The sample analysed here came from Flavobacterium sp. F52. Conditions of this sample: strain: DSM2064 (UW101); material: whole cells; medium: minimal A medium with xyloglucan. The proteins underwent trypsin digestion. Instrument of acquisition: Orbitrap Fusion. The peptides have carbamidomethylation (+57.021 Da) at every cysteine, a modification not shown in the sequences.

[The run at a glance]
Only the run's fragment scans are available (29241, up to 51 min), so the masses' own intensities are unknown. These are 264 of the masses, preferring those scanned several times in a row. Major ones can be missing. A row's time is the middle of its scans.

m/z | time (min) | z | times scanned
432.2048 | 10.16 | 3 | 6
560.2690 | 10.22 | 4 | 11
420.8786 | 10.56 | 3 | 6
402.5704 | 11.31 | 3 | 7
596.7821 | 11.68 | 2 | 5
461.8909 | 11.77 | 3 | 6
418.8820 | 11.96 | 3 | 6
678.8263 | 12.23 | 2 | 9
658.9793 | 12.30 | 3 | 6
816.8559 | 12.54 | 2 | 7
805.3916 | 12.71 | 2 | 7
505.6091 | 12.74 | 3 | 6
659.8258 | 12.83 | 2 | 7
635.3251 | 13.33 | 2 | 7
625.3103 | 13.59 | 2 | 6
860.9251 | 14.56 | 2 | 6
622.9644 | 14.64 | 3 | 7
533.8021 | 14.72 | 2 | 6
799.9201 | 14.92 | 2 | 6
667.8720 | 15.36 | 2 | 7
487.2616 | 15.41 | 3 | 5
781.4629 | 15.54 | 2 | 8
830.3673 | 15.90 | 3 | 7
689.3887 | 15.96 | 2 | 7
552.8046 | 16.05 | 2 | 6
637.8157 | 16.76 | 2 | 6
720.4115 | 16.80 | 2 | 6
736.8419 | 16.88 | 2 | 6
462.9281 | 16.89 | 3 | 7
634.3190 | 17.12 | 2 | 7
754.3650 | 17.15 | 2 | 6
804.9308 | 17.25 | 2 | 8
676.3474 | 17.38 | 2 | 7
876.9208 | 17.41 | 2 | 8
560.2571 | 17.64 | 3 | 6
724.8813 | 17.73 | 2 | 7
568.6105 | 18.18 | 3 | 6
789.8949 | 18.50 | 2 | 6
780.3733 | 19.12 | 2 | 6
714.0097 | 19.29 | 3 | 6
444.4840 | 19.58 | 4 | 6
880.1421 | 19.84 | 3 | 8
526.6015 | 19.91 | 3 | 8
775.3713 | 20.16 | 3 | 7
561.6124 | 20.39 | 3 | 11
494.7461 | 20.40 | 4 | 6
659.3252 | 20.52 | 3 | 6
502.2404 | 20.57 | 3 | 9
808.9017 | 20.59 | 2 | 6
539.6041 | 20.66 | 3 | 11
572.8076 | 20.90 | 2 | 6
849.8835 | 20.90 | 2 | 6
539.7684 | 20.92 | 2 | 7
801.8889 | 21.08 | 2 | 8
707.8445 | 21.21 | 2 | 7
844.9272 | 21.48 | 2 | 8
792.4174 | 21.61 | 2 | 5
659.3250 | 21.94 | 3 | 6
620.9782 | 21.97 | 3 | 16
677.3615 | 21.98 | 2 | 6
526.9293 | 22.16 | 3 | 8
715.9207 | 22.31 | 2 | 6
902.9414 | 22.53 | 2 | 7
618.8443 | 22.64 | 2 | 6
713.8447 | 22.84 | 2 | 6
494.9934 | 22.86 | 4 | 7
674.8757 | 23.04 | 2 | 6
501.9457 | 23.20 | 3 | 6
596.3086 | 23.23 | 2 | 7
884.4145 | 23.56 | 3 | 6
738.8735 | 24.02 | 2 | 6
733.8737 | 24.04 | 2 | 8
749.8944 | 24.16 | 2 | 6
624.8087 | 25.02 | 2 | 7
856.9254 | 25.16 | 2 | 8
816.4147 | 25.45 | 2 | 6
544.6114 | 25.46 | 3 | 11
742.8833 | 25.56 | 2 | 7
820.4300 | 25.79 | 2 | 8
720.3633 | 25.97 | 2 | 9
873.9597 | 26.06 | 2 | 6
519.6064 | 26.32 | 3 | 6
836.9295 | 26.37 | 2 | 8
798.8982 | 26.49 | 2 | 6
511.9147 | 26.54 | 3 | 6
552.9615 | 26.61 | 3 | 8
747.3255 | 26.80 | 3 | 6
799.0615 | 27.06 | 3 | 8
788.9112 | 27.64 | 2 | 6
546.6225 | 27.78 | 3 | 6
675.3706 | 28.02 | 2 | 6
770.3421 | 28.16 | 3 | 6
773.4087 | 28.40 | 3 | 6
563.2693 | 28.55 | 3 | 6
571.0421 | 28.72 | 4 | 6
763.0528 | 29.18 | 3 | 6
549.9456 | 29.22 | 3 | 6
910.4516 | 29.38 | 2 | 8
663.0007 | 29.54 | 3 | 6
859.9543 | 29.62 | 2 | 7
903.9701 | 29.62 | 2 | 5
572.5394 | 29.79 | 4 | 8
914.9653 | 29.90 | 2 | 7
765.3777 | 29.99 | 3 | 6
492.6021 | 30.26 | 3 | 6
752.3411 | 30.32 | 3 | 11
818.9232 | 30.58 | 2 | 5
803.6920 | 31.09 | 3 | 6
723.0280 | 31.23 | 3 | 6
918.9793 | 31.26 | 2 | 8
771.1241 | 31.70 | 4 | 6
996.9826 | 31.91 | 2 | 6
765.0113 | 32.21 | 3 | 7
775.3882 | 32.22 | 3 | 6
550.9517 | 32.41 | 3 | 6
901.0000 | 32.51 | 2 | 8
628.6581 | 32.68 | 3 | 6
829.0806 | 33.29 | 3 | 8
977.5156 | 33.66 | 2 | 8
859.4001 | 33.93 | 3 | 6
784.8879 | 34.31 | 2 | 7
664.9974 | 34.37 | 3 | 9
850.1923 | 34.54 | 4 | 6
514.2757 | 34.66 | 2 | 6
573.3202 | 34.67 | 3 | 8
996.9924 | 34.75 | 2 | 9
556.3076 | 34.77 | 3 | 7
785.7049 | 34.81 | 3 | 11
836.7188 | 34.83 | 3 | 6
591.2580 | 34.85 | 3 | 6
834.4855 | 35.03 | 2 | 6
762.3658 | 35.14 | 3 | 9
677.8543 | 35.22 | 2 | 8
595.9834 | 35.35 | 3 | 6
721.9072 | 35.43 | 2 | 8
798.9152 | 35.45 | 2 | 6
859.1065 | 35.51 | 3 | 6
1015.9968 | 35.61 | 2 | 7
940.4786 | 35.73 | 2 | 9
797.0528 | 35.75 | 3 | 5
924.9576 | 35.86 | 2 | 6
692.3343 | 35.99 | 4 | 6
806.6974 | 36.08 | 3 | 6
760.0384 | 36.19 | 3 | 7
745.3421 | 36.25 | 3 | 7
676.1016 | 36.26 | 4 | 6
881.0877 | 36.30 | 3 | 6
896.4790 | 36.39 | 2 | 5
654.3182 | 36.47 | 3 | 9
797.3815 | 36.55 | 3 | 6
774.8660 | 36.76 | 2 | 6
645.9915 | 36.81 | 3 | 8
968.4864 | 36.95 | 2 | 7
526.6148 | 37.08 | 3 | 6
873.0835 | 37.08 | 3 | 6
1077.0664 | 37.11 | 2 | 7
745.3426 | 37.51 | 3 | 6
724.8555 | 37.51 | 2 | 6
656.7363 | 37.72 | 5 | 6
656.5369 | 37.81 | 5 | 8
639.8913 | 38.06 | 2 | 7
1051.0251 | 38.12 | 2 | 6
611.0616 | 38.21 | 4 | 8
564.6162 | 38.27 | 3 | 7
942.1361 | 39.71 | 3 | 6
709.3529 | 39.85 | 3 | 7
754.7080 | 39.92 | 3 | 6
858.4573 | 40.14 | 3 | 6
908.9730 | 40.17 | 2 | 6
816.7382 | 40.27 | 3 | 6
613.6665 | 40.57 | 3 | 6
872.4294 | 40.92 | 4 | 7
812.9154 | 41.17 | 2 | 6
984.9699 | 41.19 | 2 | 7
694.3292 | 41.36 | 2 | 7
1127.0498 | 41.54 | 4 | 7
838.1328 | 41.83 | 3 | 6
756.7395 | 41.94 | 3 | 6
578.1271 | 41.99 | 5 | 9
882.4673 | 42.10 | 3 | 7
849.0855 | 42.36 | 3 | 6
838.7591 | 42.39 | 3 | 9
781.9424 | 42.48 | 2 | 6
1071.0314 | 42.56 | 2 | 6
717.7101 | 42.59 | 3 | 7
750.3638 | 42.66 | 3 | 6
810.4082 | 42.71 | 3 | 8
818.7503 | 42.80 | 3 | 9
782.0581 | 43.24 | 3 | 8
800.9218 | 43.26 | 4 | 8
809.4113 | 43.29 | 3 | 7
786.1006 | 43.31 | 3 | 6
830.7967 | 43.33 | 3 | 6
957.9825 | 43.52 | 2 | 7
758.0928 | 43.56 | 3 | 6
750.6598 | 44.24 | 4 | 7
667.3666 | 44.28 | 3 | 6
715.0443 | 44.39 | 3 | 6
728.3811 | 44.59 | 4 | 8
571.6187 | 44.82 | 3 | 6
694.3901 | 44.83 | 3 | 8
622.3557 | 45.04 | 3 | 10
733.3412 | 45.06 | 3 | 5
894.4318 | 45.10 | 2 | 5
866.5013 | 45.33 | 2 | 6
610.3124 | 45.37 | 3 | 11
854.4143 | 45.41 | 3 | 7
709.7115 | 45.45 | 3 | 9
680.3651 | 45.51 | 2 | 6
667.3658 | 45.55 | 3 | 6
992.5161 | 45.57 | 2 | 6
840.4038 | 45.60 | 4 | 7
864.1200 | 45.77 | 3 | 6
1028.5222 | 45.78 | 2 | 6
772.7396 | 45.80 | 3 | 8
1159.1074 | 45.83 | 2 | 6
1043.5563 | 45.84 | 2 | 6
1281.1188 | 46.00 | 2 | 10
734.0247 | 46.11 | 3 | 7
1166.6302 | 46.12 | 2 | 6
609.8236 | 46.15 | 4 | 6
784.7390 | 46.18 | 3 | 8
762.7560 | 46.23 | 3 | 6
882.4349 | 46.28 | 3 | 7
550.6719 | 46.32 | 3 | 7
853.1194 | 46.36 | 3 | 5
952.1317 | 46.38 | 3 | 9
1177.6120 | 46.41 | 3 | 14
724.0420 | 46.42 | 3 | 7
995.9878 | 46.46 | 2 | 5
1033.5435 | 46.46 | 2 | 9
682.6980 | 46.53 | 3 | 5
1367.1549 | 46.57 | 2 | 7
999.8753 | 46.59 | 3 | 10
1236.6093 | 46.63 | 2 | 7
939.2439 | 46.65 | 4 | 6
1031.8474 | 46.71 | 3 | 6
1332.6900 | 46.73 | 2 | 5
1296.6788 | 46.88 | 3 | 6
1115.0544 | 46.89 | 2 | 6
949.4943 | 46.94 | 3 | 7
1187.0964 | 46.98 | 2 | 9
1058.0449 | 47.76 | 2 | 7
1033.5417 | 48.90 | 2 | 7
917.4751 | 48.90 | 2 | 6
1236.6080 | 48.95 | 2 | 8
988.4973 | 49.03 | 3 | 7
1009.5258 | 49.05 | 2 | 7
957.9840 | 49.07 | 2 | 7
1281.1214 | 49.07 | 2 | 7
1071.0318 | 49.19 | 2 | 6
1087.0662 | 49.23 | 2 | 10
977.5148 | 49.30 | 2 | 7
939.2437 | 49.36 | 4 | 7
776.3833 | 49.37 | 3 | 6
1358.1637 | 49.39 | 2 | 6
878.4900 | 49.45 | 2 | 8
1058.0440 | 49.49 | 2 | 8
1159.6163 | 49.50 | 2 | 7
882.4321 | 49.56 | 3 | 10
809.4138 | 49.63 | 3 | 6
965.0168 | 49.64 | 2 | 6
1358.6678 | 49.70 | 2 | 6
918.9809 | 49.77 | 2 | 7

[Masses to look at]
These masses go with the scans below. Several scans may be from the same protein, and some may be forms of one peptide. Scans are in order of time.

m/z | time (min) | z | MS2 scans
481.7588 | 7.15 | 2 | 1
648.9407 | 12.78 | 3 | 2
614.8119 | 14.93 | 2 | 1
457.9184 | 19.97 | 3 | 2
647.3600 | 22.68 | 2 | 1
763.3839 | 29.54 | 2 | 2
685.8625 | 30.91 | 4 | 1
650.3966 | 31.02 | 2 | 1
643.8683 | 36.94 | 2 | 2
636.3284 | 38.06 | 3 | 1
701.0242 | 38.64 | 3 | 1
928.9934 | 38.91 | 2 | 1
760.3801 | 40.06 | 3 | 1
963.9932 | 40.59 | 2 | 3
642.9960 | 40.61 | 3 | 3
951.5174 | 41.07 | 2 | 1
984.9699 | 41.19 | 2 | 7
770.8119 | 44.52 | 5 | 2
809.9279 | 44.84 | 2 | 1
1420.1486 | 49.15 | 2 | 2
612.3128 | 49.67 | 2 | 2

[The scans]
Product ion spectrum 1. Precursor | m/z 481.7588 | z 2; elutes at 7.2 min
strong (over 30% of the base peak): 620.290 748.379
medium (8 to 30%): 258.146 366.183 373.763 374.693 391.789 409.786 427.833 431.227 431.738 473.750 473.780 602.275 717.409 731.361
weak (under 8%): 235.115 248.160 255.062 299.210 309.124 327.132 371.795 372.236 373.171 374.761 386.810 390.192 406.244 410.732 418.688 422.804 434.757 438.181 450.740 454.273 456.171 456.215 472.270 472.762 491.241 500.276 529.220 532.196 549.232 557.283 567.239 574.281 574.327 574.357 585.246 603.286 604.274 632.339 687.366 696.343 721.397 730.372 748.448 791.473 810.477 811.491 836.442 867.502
Annotation: y3 +NEK = 390.192 | y4 +T = 491.241 | y5 +E = 620.290 | y6 +K = 748.379 | y6++ = 374.693 | y7++ +L = 431.227 | b4 = 472.270 | b6 +TN = 687.366 | y2-H2O = 258.146 | y3-NH3 = 373.171 | y5-H2O = 602.275 | y6-H2O = 730.372 | y6-NH3 = 731.361 | y6-NH3++ = 366.183 | b4-H2O = 454.273 | prec-H2O++ = 472.762
Top hit: TLKETNEK [near certain]

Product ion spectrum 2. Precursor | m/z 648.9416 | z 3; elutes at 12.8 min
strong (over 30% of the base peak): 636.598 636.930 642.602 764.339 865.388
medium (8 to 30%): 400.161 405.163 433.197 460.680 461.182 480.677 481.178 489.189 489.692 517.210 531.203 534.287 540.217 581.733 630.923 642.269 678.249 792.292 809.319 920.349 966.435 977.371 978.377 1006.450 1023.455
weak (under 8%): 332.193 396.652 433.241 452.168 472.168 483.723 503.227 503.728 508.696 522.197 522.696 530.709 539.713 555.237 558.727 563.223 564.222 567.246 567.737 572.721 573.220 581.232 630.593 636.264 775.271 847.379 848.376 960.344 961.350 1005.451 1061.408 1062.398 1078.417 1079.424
Annotation: none
Top hit: none found
Some peaks fit a peptide that may have been co-isolated: FDHYDNQGTTDDTTGQK (3+, m/z 648.27): y3 = 332.193 | b3 = 400.161 | y4 = 433.241 | y5 = 534.287 | b4 = 563.223 | b5 = 678.249 | y7 = 764.339 | b6 = 792.292 | y8 = 865.388 | b7 = 920.349 | y9 = 966.435 | b8 = 977.371 | y10 = 1023.455 | b9 = 1078.417

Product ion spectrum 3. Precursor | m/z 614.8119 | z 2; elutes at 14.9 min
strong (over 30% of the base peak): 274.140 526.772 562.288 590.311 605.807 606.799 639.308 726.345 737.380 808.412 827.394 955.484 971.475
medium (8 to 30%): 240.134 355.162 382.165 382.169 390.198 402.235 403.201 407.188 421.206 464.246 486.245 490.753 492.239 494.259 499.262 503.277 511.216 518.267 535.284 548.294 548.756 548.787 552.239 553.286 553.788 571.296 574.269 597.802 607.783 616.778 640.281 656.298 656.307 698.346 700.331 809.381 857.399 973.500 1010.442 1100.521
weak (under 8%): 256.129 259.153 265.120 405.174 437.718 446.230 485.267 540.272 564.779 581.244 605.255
Annotation: y3 +PAS = 274.140 | y4 +K = 402.235 | y5 +T = 503.277 | y6 +S = 590.311 | y7 +F = 737.380 | y8 +A = 808.412 | y9 +Y = 971.475 | y9++ = 486.245 | y10 +E = 1100.521 | b3 +KEY = 421.206 | b4 +A = 492.239 | b5 +F = 639.308 | b6 +S = 726.345 | b7 +T = 827.394 | b8 +K = 955.484 | b9++ +P = 526.772 | b10++ +A = 562.288 | y3-H2O = 256.129 | y5-H2O = 485.267 | b2-H2O = 240.134 | b3-H2O = 403.201 | b6-NH3++ = 355.162 | b7-H2O = 809.381 | b9-NH3++ = 518.267 | b10-H2O++ = 553.286 | b10-NH3++ = 553.788 | a4 = 464.246 | a6 = 698.346 | prec-H2O++ = 605.807 | internal AFST = 407.188 | internal EYAF = 511.216
Top hit: KEYAFSTKPAS [near certain]

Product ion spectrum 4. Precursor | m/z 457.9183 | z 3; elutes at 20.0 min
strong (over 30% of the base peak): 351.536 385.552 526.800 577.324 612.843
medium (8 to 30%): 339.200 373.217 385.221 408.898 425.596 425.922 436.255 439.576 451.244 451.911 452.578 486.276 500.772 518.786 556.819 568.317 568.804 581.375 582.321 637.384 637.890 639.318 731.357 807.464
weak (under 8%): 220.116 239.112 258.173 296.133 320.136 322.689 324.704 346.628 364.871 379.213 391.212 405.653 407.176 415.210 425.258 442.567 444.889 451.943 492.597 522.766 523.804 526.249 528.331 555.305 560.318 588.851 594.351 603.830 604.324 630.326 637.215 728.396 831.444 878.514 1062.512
Annotation: y4++ = 258.173 | y6++ +TE = 373.217 | y9++ +HGL = 526.800 | y9+++ = 351.536 | y10++ +T = 577.324 | y10+++ = 385.221 | y11++ +A = 612.843 | y11+++ = 408.898 | y6-NH3 = 728.396 | y10-H2O++ = 568.317 | y10-NH3++ = 568.804 | y11-H2O++ = 603.830 | y11-NH3++ = 604.324 | prec-H2O+++ = 451.911 | internal THG = 296.133
Top hit: FATHGLTEALRR [very likely]

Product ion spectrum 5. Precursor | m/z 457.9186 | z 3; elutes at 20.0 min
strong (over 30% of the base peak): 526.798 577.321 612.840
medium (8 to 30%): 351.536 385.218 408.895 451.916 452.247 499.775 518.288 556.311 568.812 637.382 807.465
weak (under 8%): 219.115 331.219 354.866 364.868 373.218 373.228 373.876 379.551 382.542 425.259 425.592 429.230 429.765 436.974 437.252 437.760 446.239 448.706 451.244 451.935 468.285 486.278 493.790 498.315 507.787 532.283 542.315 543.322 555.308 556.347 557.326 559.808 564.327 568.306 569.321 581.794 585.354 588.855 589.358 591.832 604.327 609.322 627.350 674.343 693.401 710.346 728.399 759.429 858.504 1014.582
The same precursor as scan 4 and at about the same time. Recurring here: that scan's y6++, y9++, y9+++, y10++, y10+++, y11++ and y11+++.
Annotation: y2 +RR = 331.219 | y6++ = 373.218 | y7 +L = 858.504 | y7++ = 429.765 | y9++ +HG = 526.798 | y9+++ = 351.536 | y10++ +T = 577.321 | y10+++ = 385.218 | y11++ +A = 612.840 | y11+++ = 408.895 | b2 +FA = 219.115 | y4-NH3 = 498.315 | y5-NH3 = 627.350 | y6-NH3 = 728.399 | y9-NH3++ = 518.288 | y10-NH3++ = 568.812 | y11-NH3++ = 604.327 | prec-H2O+++ = 451.916 | prec-NH3+++ = 452.247
Top hit: FATHGLTEALRR [near certain]

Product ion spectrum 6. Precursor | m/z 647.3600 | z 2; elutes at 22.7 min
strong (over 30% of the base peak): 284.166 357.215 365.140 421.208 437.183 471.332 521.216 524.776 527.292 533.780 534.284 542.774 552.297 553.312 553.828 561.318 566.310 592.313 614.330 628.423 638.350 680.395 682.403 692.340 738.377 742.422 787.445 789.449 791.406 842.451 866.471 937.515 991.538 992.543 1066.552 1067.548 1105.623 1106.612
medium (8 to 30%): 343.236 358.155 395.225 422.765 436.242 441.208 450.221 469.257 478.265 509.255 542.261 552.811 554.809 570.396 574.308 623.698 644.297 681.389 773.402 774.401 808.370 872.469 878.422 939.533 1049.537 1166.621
Annotation: y4 = 552.297 | y5 +K = 680.395 | y6 +W = 866.471 | y7 +A = 937.515 | y7++ = 469.257 | y8 +E = 1066.552 | y8++ = 533.780 | b3 +KVE = 357.215 | b5 +AW = 614.330 | b6 +K = 742.422 | b7++ +E = 436.242 | b9++ +YL = 574.308 | y4-H2O = 534.284 | y8-NH3 = 1049.537 | y8-H2O++ = 524.776 | b8-NH3++ = 509.255 | prec-H2O++ = 638.350 | internal KEY = 421.208 | y8 M+1 = 1067.548
Top hit: KVEAWKEYLK [near certain]

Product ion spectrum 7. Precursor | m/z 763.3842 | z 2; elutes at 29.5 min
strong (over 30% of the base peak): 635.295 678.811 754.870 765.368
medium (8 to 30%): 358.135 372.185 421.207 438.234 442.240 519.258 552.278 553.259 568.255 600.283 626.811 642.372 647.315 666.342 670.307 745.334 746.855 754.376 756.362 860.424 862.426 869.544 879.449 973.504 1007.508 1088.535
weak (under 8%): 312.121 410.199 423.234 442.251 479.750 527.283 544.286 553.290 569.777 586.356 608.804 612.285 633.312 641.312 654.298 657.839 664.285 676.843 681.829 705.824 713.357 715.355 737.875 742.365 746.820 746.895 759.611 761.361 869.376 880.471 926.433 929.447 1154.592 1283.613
Annotation: y3 +QYK = 438.234 | y4 +D = 553.259 | y5 +L = 666.342 | y7 +NV = 879.449 | y8 +Q = 1007.508 | y9 +F = 1154.592 | y10 +E = 1283.613 | b3 +KNE = 372.185 | b4 +F = 519.258 | b5 +Q = 647.315 | b6 +N = 761.361 | b7 +V = 860.424 | b8 +L = 973.504 | b9 +D = 1088.535 | b10++ +Q = 608.804 | y3-NH3 = 421.207 | y7-NH3 = 862.426 | y10-H2O++ = 633.312 | b10-NH3++ = 600.283 | b11-NH3++ = 681.829 | prec-H2O++ = 754.376 | prec-NH3++ = 754.870
Top hit: KNEFQNVLDQYK [near certain]

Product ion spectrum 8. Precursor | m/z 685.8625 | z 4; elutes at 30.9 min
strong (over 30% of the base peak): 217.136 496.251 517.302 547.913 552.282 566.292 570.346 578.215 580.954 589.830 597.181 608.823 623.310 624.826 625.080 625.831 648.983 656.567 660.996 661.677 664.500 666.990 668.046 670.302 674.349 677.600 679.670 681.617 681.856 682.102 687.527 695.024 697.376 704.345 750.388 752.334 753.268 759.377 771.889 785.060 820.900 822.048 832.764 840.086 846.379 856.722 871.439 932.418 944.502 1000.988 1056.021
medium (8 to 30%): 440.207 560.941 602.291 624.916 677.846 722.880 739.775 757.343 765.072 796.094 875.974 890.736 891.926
Annotation: y4 = 517.302 | y11++ = 697.376 | y14++ +LIM = 875.974 | y15++ +H = 944.502 | y20+++ = 832.764 | y20++++ = 624.826 | b9++ = 552.282 | b10++ +I = 608.823 | b11++ +M = 674.349 | b14+++ +HQQ = 580.954 | b17++ +QEL = 1056.021 | b17+++ = 704.345 | b19+++ +IE = 785.060 | a2 = 217.136 | y20++++ M+1 = 625.080
Top hit: MIHDKIDHLIMHQQQELIEIQK [very likely]

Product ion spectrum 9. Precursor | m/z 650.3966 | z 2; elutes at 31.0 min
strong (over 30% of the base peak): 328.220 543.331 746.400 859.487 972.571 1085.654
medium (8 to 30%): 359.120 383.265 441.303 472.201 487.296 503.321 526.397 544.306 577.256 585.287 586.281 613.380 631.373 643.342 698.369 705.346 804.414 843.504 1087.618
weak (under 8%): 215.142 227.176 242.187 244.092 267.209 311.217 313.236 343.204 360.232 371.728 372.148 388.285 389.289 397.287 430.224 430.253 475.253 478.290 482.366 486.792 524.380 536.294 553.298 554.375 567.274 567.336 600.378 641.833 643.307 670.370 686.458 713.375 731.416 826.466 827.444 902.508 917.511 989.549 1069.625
Annotation: y3 +LKK = 388.285 | y4 +D = 503.321 | y5 +Q = 631.373 | y6 +D = 746.400 | y7 +L = 859.487 | y7++ = 430.253 | y8 +L = 972.571 | y8++ = 486.792 | y9 +L = 1085.654 | y9++ = 543.331 | b2 +TI = 215.142 | b3 +L = 328.220 | b4 +L = 441.303 | internal IL = 227.176 | internal LK = 242.187 | internal DQ = 244.092 | internal DQD = 359.120 | internal LDQD = 472.201
Top hit: TILLLDQDLKK [near certain]

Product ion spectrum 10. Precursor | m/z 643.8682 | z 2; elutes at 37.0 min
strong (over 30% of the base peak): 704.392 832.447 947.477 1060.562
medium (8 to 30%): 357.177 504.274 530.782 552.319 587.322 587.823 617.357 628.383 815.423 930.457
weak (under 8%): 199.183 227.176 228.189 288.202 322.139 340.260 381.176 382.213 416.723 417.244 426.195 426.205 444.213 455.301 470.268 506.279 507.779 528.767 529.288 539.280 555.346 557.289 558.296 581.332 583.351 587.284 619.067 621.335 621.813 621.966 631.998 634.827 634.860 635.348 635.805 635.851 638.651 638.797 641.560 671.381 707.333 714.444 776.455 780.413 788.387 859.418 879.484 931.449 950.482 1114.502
Annotation: y2 +IR = 288.202 | y3 +E = 417.244 | y4 +S = 504.274 | y5 +L = 617.357 | y6 +S = 704.392 | y7 +Q = 832.447 | y7++ = 416.723 | y8 +D = 947.477 | y9 +I = 1060.562 | y9++ = 530.782 | y10++ +L = 587.322 | b2 +LL = 227.176 | b3 +I = 340.260 | b5 +DQ = 583.351 | y7-NH3 = 815.423 | y8-NH3 = 930.457 | a2 = 199.183 | a5 = 555.346 | prec-H2O++ = 634.860 | prec-NH3++ = 635.348 | internal IDQ = 357.177 | y10++ M+1 = 587.823 | prec-NH3++ M+1 = 635.851
Top hit: LLIDQSLSEIR [likely] or LIIDQSLSEIR [long shot]

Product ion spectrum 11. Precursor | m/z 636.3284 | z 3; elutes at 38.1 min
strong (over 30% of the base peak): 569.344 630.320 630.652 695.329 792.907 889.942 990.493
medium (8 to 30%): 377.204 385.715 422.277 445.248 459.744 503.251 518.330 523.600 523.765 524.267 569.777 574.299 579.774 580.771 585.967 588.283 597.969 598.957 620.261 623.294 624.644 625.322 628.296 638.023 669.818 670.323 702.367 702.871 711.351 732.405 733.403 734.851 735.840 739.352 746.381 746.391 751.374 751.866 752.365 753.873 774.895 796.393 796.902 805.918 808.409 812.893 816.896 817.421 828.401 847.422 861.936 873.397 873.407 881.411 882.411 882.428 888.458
Annotation: y3 +FKK = 422.277 | y4 +F = 569.344 | y5 +Y = 732.405 | y7 +EE = 990.493 | y10++ +HDF = 695.329 | y11++ +I = 751.866 | y12++ +I = 808.409 | y13++ +Y = 889.942 | b4 = 518.330 | b6++ +HD = 385.715 | b8++ +FE = 523.765 | b9++ +E = 588.283 | b10++ +Y = 669.818 | b12++ +FF = 816.896 | b6-NH3++ = 377.204 | b9-NH3++ = 579.774 | b11-NH3++ = 734.851 | prec-H2O+++ = 630.320 | prec-NH3+++ = 630.652 | b8++ M+1 = 524.267 | b10++ M+1 = 670.323 | y11++ M+1 = 752.365
Top hit: KYIIHDFEEYFFKK [near certain]

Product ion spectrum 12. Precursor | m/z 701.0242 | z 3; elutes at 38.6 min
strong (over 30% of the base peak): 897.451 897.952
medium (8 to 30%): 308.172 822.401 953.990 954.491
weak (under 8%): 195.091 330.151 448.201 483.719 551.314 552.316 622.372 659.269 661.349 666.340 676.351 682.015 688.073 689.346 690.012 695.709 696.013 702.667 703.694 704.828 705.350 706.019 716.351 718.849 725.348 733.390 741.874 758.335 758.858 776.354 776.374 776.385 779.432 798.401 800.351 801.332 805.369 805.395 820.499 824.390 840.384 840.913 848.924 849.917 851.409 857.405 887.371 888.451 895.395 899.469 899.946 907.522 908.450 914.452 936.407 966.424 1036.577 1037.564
Annotation: y4 = 551.314 | y5 +D = 666.340 | y6 +L = 779.432 | y7 +K = 907.522 | y8 +E = 1036.577 | y13++ = 798.401 | y14++ +T = 848.924 | y15++ +P = 897.451 | y16++ +I = 953.990 | y17+++ +H = 682.015 | b2 +GH = 195.091 | b3 +I = 308.172 | b8 = 895.395 | b8++ = 448.201 | b9 +A = 966.424 | b9++ = 483.719 | b15++ = 857.405 | y15-H2O++ = 888.451 | internal PTMEEA = 659.269 | y15++ M+1 = 897.952 | y16++ M+1 = 954.491
Top hit: GHIPTMEEAVEKLDYLQK [near certain]

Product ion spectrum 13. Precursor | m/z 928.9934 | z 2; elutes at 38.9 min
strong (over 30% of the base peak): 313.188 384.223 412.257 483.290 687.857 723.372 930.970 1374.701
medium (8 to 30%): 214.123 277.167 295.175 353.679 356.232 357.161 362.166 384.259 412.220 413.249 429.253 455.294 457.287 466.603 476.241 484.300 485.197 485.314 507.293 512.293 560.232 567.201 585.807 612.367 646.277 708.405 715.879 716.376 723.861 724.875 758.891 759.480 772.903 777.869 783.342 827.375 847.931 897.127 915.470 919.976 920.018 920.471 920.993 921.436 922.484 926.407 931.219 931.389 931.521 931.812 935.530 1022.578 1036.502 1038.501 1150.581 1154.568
Annotation: y10 = 1036.502 | y14 = 1374.701 | y14++ = 687.857 | y15++ +A = 723.372 | y16++ +V = 772.903 | b2 +VN = 214.123 | b3 +V = 313.188 | b4 +V = 412.257 | b5 +A = 483.290 | b8 +PGA = 708.405 | y3-NH3 = 356.232 | y4-NH3 = 413.249 | b3-H2O = 295.175 | a4 = 384.259 | prec-H2O++ = 919.976 | prec-NH3++ = 920.471 | internal NVVA = 384.223
Top hit: VNVVAPGAIETDFGGGVVR [very likely]

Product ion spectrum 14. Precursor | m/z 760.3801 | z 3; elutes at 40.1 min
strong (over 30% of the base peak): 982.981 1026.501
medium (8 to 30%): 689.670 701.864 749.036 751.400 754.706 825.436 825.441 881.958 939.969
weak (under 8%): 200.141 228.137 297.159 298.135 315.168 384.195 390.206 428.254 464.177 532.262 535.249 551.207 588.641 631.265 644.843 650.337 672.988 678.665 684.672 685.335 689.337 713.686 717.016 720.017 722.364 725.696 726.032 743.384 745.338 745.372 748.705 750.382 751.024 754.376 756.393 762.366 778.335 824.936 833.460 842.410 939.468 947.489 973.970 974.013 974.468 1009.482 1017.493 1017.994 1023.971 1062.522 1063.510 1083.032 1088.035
Annotation: y3 +TNR = 390.206 | y8 = 947.489 | y9 +D = 1062.522 | y11++ +LL = 644.843 | y12++ +N = 701.864 | y13++ +V = 751.400 | y14++ +F = 824.936 | y15++ +N = 881.958 | y16++ +D = 939.468 | y17++ +S = 982.981 | y18++ +S = 1026.501 | y18+++ = 684.672 | y19++ +L = 1083.032 | y19+++ = 722.364 | b2 +NL = 228.137 | b3 +S = 315.168 | b6 +SDN = 631.265 | b7 +F = 778.335 | y17-H2O++ = 973.970 | y17-NH3++ = 974.468 | y18-H2O++ = 1017.493 | y18-NH3++ = 1017.994 | b3-H2O = 297.159 | b3-NH3 = 298.135 | a2 = 200.141 | prec-H2O+++ = 754.376 | prec-NH3+++ = 754.706 | internal SDNF = 464.177 | y14++ M+1 = 825.436 | y14++ M+1 = 825.441 | y16++ M+1 = 939.969
Top hit: NLSSDNFVNLLDDSNKLTNR [near certain]

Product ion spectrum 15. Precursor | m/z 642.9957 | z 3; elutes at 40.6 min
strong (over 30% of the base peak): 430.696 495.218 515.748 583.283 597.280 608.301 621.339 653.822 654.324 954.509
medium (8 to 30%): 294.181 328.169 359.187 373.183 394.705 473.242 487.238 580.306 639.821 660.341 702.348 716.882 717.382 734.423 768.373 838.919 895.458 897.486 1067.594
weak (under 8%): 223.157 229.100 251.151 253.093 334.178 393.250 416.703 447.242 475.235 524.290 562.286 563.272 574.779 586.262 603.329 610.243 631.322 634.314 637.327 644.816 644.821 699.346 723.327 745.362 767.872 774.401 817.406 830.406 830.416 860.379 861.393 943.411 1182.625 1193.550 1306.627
Annotation: y2 +FK = 294.181 | y3 +V = 393.250 | y4 +M = 524.290 | y5 +P = 621.339 | y6 +I = 734.423 | y7 +Y = 897.486 | y8 +G = 954.509 | y9 +L = 1067.594 | y10 +D = 1182.625 | y11++ +H = 660.341 | y12++ +L = 716.882 | y13++ +D = 774.401 | y14++ +E = 838.919 | y15++ +I = 895.458 | b2 +HI = 251.151 | b4 +ED = 495.218 | b5 +L = 608.301 | b6 +H = 745.362 | b6++ = 373.183 | b7 +D = 860.379 | b7++ = 430.696 | b8++ +L = 487.238 | b9++ +G = 515.748 | b10 +Y = 1193.550 | b10++ = 597.280 | b11 +I = 1306.627 | b11++ = 653.822 | b12++ +P = 702.348 | b13++ +M = 767.872 | b14++ +V = 817.406 | y14-NH3++ = 830.406 | b11-H2O++ = 644.821 | a2 = 223.157 | a5 = 580.306 | prec-NH3+++ = 637.327 | internal PM = 229.100 | internal HD = 253.093 | internal PMV = 328.169 | internal PMVF = 475.235 | b11++ M+1 = 654.324 | y12++ M+1 = 717.382
Top hit: HIEDLHDLGYIPMVFK [near certain]

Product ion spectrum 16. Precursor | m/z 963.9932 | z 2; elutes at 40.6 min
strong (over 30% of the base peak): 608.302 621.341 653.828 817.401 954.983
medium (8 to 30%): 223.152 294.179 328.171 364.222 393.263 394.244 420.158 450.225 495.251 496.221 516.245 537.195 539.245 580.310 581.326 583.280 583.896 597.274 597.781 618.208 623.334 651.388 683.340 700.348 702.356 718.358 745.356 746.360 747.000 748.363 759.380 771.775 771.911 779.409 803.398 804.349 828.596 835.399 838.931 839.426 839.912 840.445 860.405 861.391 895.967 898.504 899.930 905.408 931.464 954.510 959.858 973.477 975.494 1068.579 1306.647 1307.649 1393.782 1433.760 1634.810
The same neutral mass as scan 15, at another charge and at about the same time. Shared peaks include scan 15's b11, b11++, b12++, b14++, y2, y5, y8 and y14++.
Annotation: y2 +FK = 294.179 | y5 +PMV = 621.341 | y8 +GYI = 954.510 | y14++ = 838.931 | b5 = 608.302 | b6 +H = 745.356 | b7 +D = 860.405 | b8 +L = 973.477 | b10++ +GY = 597.274 | b11 +I = 1306.647 | b11++ = 653.828 | b12++ +P = 702.356 | b14++ +MV = 817.401 | a2 = 223.152 | a5 = 580.310 | prec-H2O++ = 954.983 | internal PMV = 328.171 | b10++ M+1 = 597.781 | b11 M+1 = 1307.649
Top hit: HIEDLHDLGYIPMVFK [near certain]

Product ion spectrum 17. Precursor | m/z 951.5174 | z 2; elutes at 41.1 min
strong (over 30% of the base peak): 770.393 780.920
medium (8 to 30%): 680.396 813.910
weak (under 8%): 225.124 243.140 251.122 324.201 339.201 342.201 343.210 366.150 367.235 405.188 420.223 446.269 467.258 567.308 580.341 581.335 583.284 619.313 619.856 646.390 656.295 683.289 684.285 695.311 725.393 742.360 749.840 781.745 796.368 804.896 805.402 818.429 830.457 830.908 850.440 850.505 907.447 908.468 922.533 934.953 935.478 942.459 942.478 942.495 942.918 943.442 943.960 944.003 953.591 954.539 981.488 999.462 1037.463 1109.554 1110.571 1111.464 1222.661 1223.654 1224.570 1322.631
Annotation: y4 = 446.269 | y6 +SI = 646.390 | y8 +GD = 818.429 | y9 +Y = 981.488 | y12 +GAI = 1222.661 | y15++ +PQI = 780.920 | y16++ +V = 830.457 | b3 +ELV = 342.201 | b5 +PQ = 567.308 | b6 +I = 680.396 | b2-H2O = 225.124 | internal PQI = 339.201 | internal PQIGA = 467.258 | internal PQIGAI = 580.341
Top hit: ELVPQIGAIYGDSITVAR [very likely]

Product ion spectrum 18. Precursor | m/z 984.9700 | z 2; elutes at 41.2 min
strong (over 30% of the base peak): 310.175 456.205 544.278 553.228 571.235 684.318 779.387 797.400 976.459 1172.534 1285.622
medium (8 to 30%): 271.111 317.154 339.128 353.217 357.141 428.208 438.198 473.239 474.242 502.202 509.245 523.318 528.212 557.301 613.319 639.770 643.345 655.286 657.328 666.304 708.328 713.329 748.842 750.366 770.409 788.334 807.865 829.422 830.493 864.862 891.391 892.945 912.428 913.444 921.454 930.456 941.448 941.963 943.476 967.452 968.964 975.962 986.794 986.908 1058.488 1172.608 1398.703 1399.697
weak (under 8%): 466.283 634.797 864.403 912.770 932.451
Annotation: none
Top hit: unknown
Some peaks fit a peptide that may have been co-isolated: SPGDVDLLNNNWVAYYK (2+, m/z 984.47): y2 = 310.175 | b4 = 357.141 | b5 = 456.205 | y3 = 473.239 | y4 = 544.278 | b6 = 571.235 | y5 = 643.345 | b7 = 684.318 | b8 = 797.400 | y6 = 829.422

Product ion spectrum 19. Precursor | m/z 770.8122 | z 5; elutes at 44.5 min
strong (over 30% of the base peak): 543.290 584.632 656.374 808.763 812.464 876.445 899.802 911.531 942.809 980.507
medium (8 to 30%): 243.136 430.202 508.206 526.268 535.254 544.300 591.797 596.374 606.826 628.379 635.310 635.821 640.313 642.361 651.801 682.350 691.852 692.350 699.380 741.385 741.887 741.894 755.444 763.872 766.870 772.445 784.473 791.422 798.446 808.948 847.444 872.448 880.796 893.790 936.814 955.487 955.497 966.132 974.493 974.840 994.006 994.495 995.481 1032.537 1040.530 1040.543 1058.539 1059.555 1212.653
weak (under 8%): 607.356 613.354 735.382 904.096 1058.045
Annotation: y8 = 974.493 | y10++ +AH = 591.797 | y11++ +S = 635.310 | y12++ +L = 691.852 | y13++ +V = 741.385 | y15++ +YV = 872.448 | y17++ +NE = 994.006 | y18++ +K = 1058.045 | y21++ +PVL = 1212.653 | y21+++ = 808.763 | y23+++ +TD = 880.796 | y24+++ +G = 899.802 | y25+++ +E = 942.809 | y26+++ +L = 980.507 | y28+++ +GV = 1032.537 | b5 = 543.290 | b6 +I = 656.374 | b7 +V = 755.444 | b8 +G = 812.464 | b9 +V = 911.531 | b5-NH3 = 526.268 | a6 = 628.379 | a8 = 784.473 | internal LE = 243.136 | internal PAFNIV = 642.361 | y12++ M+1 = 692.350 | y13++ M+1 = 741.887 | y18++ M+1 = 1058.539
Top hit: LPAFNIVGVLEGTDPVLKNEYVVLSAHYDHIGIEK [near certain]

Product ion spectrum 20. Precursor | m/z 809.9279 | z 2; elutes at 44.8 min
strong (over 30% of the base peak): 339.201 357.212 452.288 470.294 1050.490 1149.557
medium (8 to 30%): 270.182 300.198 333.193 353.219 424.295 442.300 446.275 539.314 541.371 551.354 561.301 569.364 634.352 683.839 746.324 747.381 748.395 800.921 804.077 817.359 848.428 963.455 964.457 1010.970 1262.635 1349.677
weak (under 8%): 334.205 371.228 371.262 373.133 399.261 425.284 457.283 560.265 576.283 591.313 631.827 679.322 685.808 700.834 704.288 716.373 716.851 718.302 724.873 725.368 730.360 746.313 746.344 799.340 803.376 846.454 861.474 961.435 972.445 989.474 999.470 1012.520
Annotation: y2 +WK = 333.193 | y3 +L = 446.275 | y4 +D = 561.301 | y5 +W = 747.381 | y6 +T = 848.428 | y7 +D = 963.455 | y8 +S = 1050.490 | y9 +V = 1149.557 | y10 +I = 1262.635 | y10++ = 631.827 | y11 +S = 1349.677 | y12++ +V = 724.873 | b3 +GIV = 270.182 | b4 +S = 357.212 | b5 +I = 470.294 | b6 +V = 569.364 | y5-NH3 = 730.360 | b4-H2O = 339.201 | b5-H2O = 452.288 | b6-H2O = 551.354 | a5 = 442.300 | a6 = 541.371 | prec-H2O++ = 800.921 | internal VSIV = 399.261 | y7 M+1 = 964.457
Top hit: GIVSIVSDTWDLWK [near certain]

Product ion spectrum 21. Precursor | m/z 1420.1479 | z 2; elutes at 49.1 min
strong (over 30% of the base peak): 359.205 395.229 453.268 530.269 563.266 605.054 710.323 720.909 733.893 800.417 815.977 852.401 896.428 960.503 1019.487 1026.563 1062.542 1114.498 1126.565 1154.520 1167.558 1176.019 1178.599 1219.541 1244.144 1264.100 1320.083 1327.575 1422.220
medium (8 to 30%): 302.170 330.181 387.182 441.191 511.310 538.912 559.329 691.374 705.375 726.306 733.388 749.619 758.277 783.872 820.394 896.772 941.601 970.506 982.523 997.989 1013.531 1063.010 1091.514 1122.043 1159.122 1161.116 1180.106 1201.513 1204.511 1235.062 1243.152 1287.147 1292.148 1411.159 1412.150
Annotation: y4 = 563.266 | y5 +F = 710.323 | y7 +SV = 896.428 | y9 +SM = 1114.498 | y22++ = 1320.083 | b10 = 1154.520 | y20-NH3++ = 1219.541 | b5-H2O = 530.269 | prec-H2O++ = 1411.159 | internal PSYSQY = 726.306
Top hit: TVPSYSQYDILNSQESMSVFQEMR [very likely]

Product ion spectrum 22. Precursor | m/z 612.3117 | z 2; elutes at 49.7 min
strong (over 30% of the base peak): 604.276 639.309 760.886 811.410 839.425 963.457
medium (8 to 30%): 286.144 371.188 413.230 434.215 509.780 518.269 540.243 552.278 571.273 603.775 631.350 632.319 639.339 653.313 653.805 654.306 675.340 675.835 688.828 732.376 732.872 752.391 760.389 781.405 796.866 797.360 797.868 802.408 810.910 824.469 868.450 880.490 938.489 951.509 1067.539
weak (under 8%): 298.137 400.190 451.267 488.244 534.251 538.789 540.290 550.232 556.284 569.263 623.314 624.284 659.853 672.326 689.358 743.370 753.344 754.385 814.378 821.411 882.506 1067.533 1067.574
Annotation: y4 = 552.278 | y5 +S = 639.309 | y6 +L = 752.391 | y7 +S = 839.425 | y8 +V = 938.489 | y9 +E = 1067.539 | b3 +GVE = 286.144 | y7-H2O = 821.411
Top hit: GVEVSLSYQNK [very likely]

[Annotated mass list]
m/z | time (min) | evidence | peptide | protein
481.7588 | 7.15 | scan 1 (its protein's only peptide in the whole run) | TLKETNEK | Colicin import membrane protein (A0A444W026) (rests on one peptide)
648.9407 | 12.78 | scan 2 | unknown | -
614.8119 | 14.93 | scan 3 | KEYAFSTKPAS | -
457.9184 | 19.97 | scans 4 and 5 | FATHGLTEALRR | -
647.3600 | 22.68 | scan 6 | KVEAWKEYLK | -
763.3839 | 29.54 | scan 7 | KNEFQNVLDQYK | -
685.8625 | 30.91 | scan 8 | MIHDKIDHLIMHQQQELIEIQK | -
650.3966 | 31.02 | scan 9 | TILLLDQDLKK | -
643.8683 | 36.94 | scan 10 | LLIDQSLSEIR (I or L uncertain) | a variant or close relative of Nicotinamide phosphoribosyltransferase (A0AAC9GJ76)
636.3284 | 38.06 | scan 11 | KYIIHDFEEYFFKK | Nicotinamide phosphoribosyltransferase (A0AAC9GJ76)
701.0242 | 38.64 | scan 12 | GHIPTMEEAVEKLDYLQK | -
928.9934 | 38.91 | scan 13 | VNVVAPGAIETDFGGGVVR | -
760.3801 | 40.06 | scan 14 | NLSSDNFVNLLDDSNKLTNR | -
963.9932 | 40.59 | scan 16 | HIEDLHDLGYIPMVFK | Nicotinamide phosphoribosyltransferase (A0AAC9GJ76)
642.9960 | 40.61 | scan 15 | HIEDLHDLGYIPMVFK | Nicotinamide phosphoribosyltransferase (A0AAC9GJ76)
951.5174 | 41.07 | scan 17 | ELVPQIGAIYGDSITVAR | Nicotinamide phosphoribosyltransferase (A0AAC9GJ76)
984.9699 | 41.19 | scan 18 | unknown | -
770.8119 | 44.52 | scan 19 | LPAFNIVGVLEGTDPVLKNEYVVLSAHYDHIGIEK | -
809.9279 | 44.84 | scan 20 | GIVSIVSDTWDLWK | Nicotinamide phosphoribosyltransferase (A0AAC9GJ76)
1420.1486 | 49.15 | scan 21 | TVPSYSQYDILNSQESMSVFQEMR | -
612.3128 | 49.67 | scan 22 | GVEVSLSYQNK | -

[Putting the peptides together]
- Scans 10, 11, 15, 16, 17 and 20: 5 peptides of Nicotinamide phosphoribosyltransferase (BB050_01815, A0AAC9GJ76, Flavobacterium anhuiense) or of its close relatives.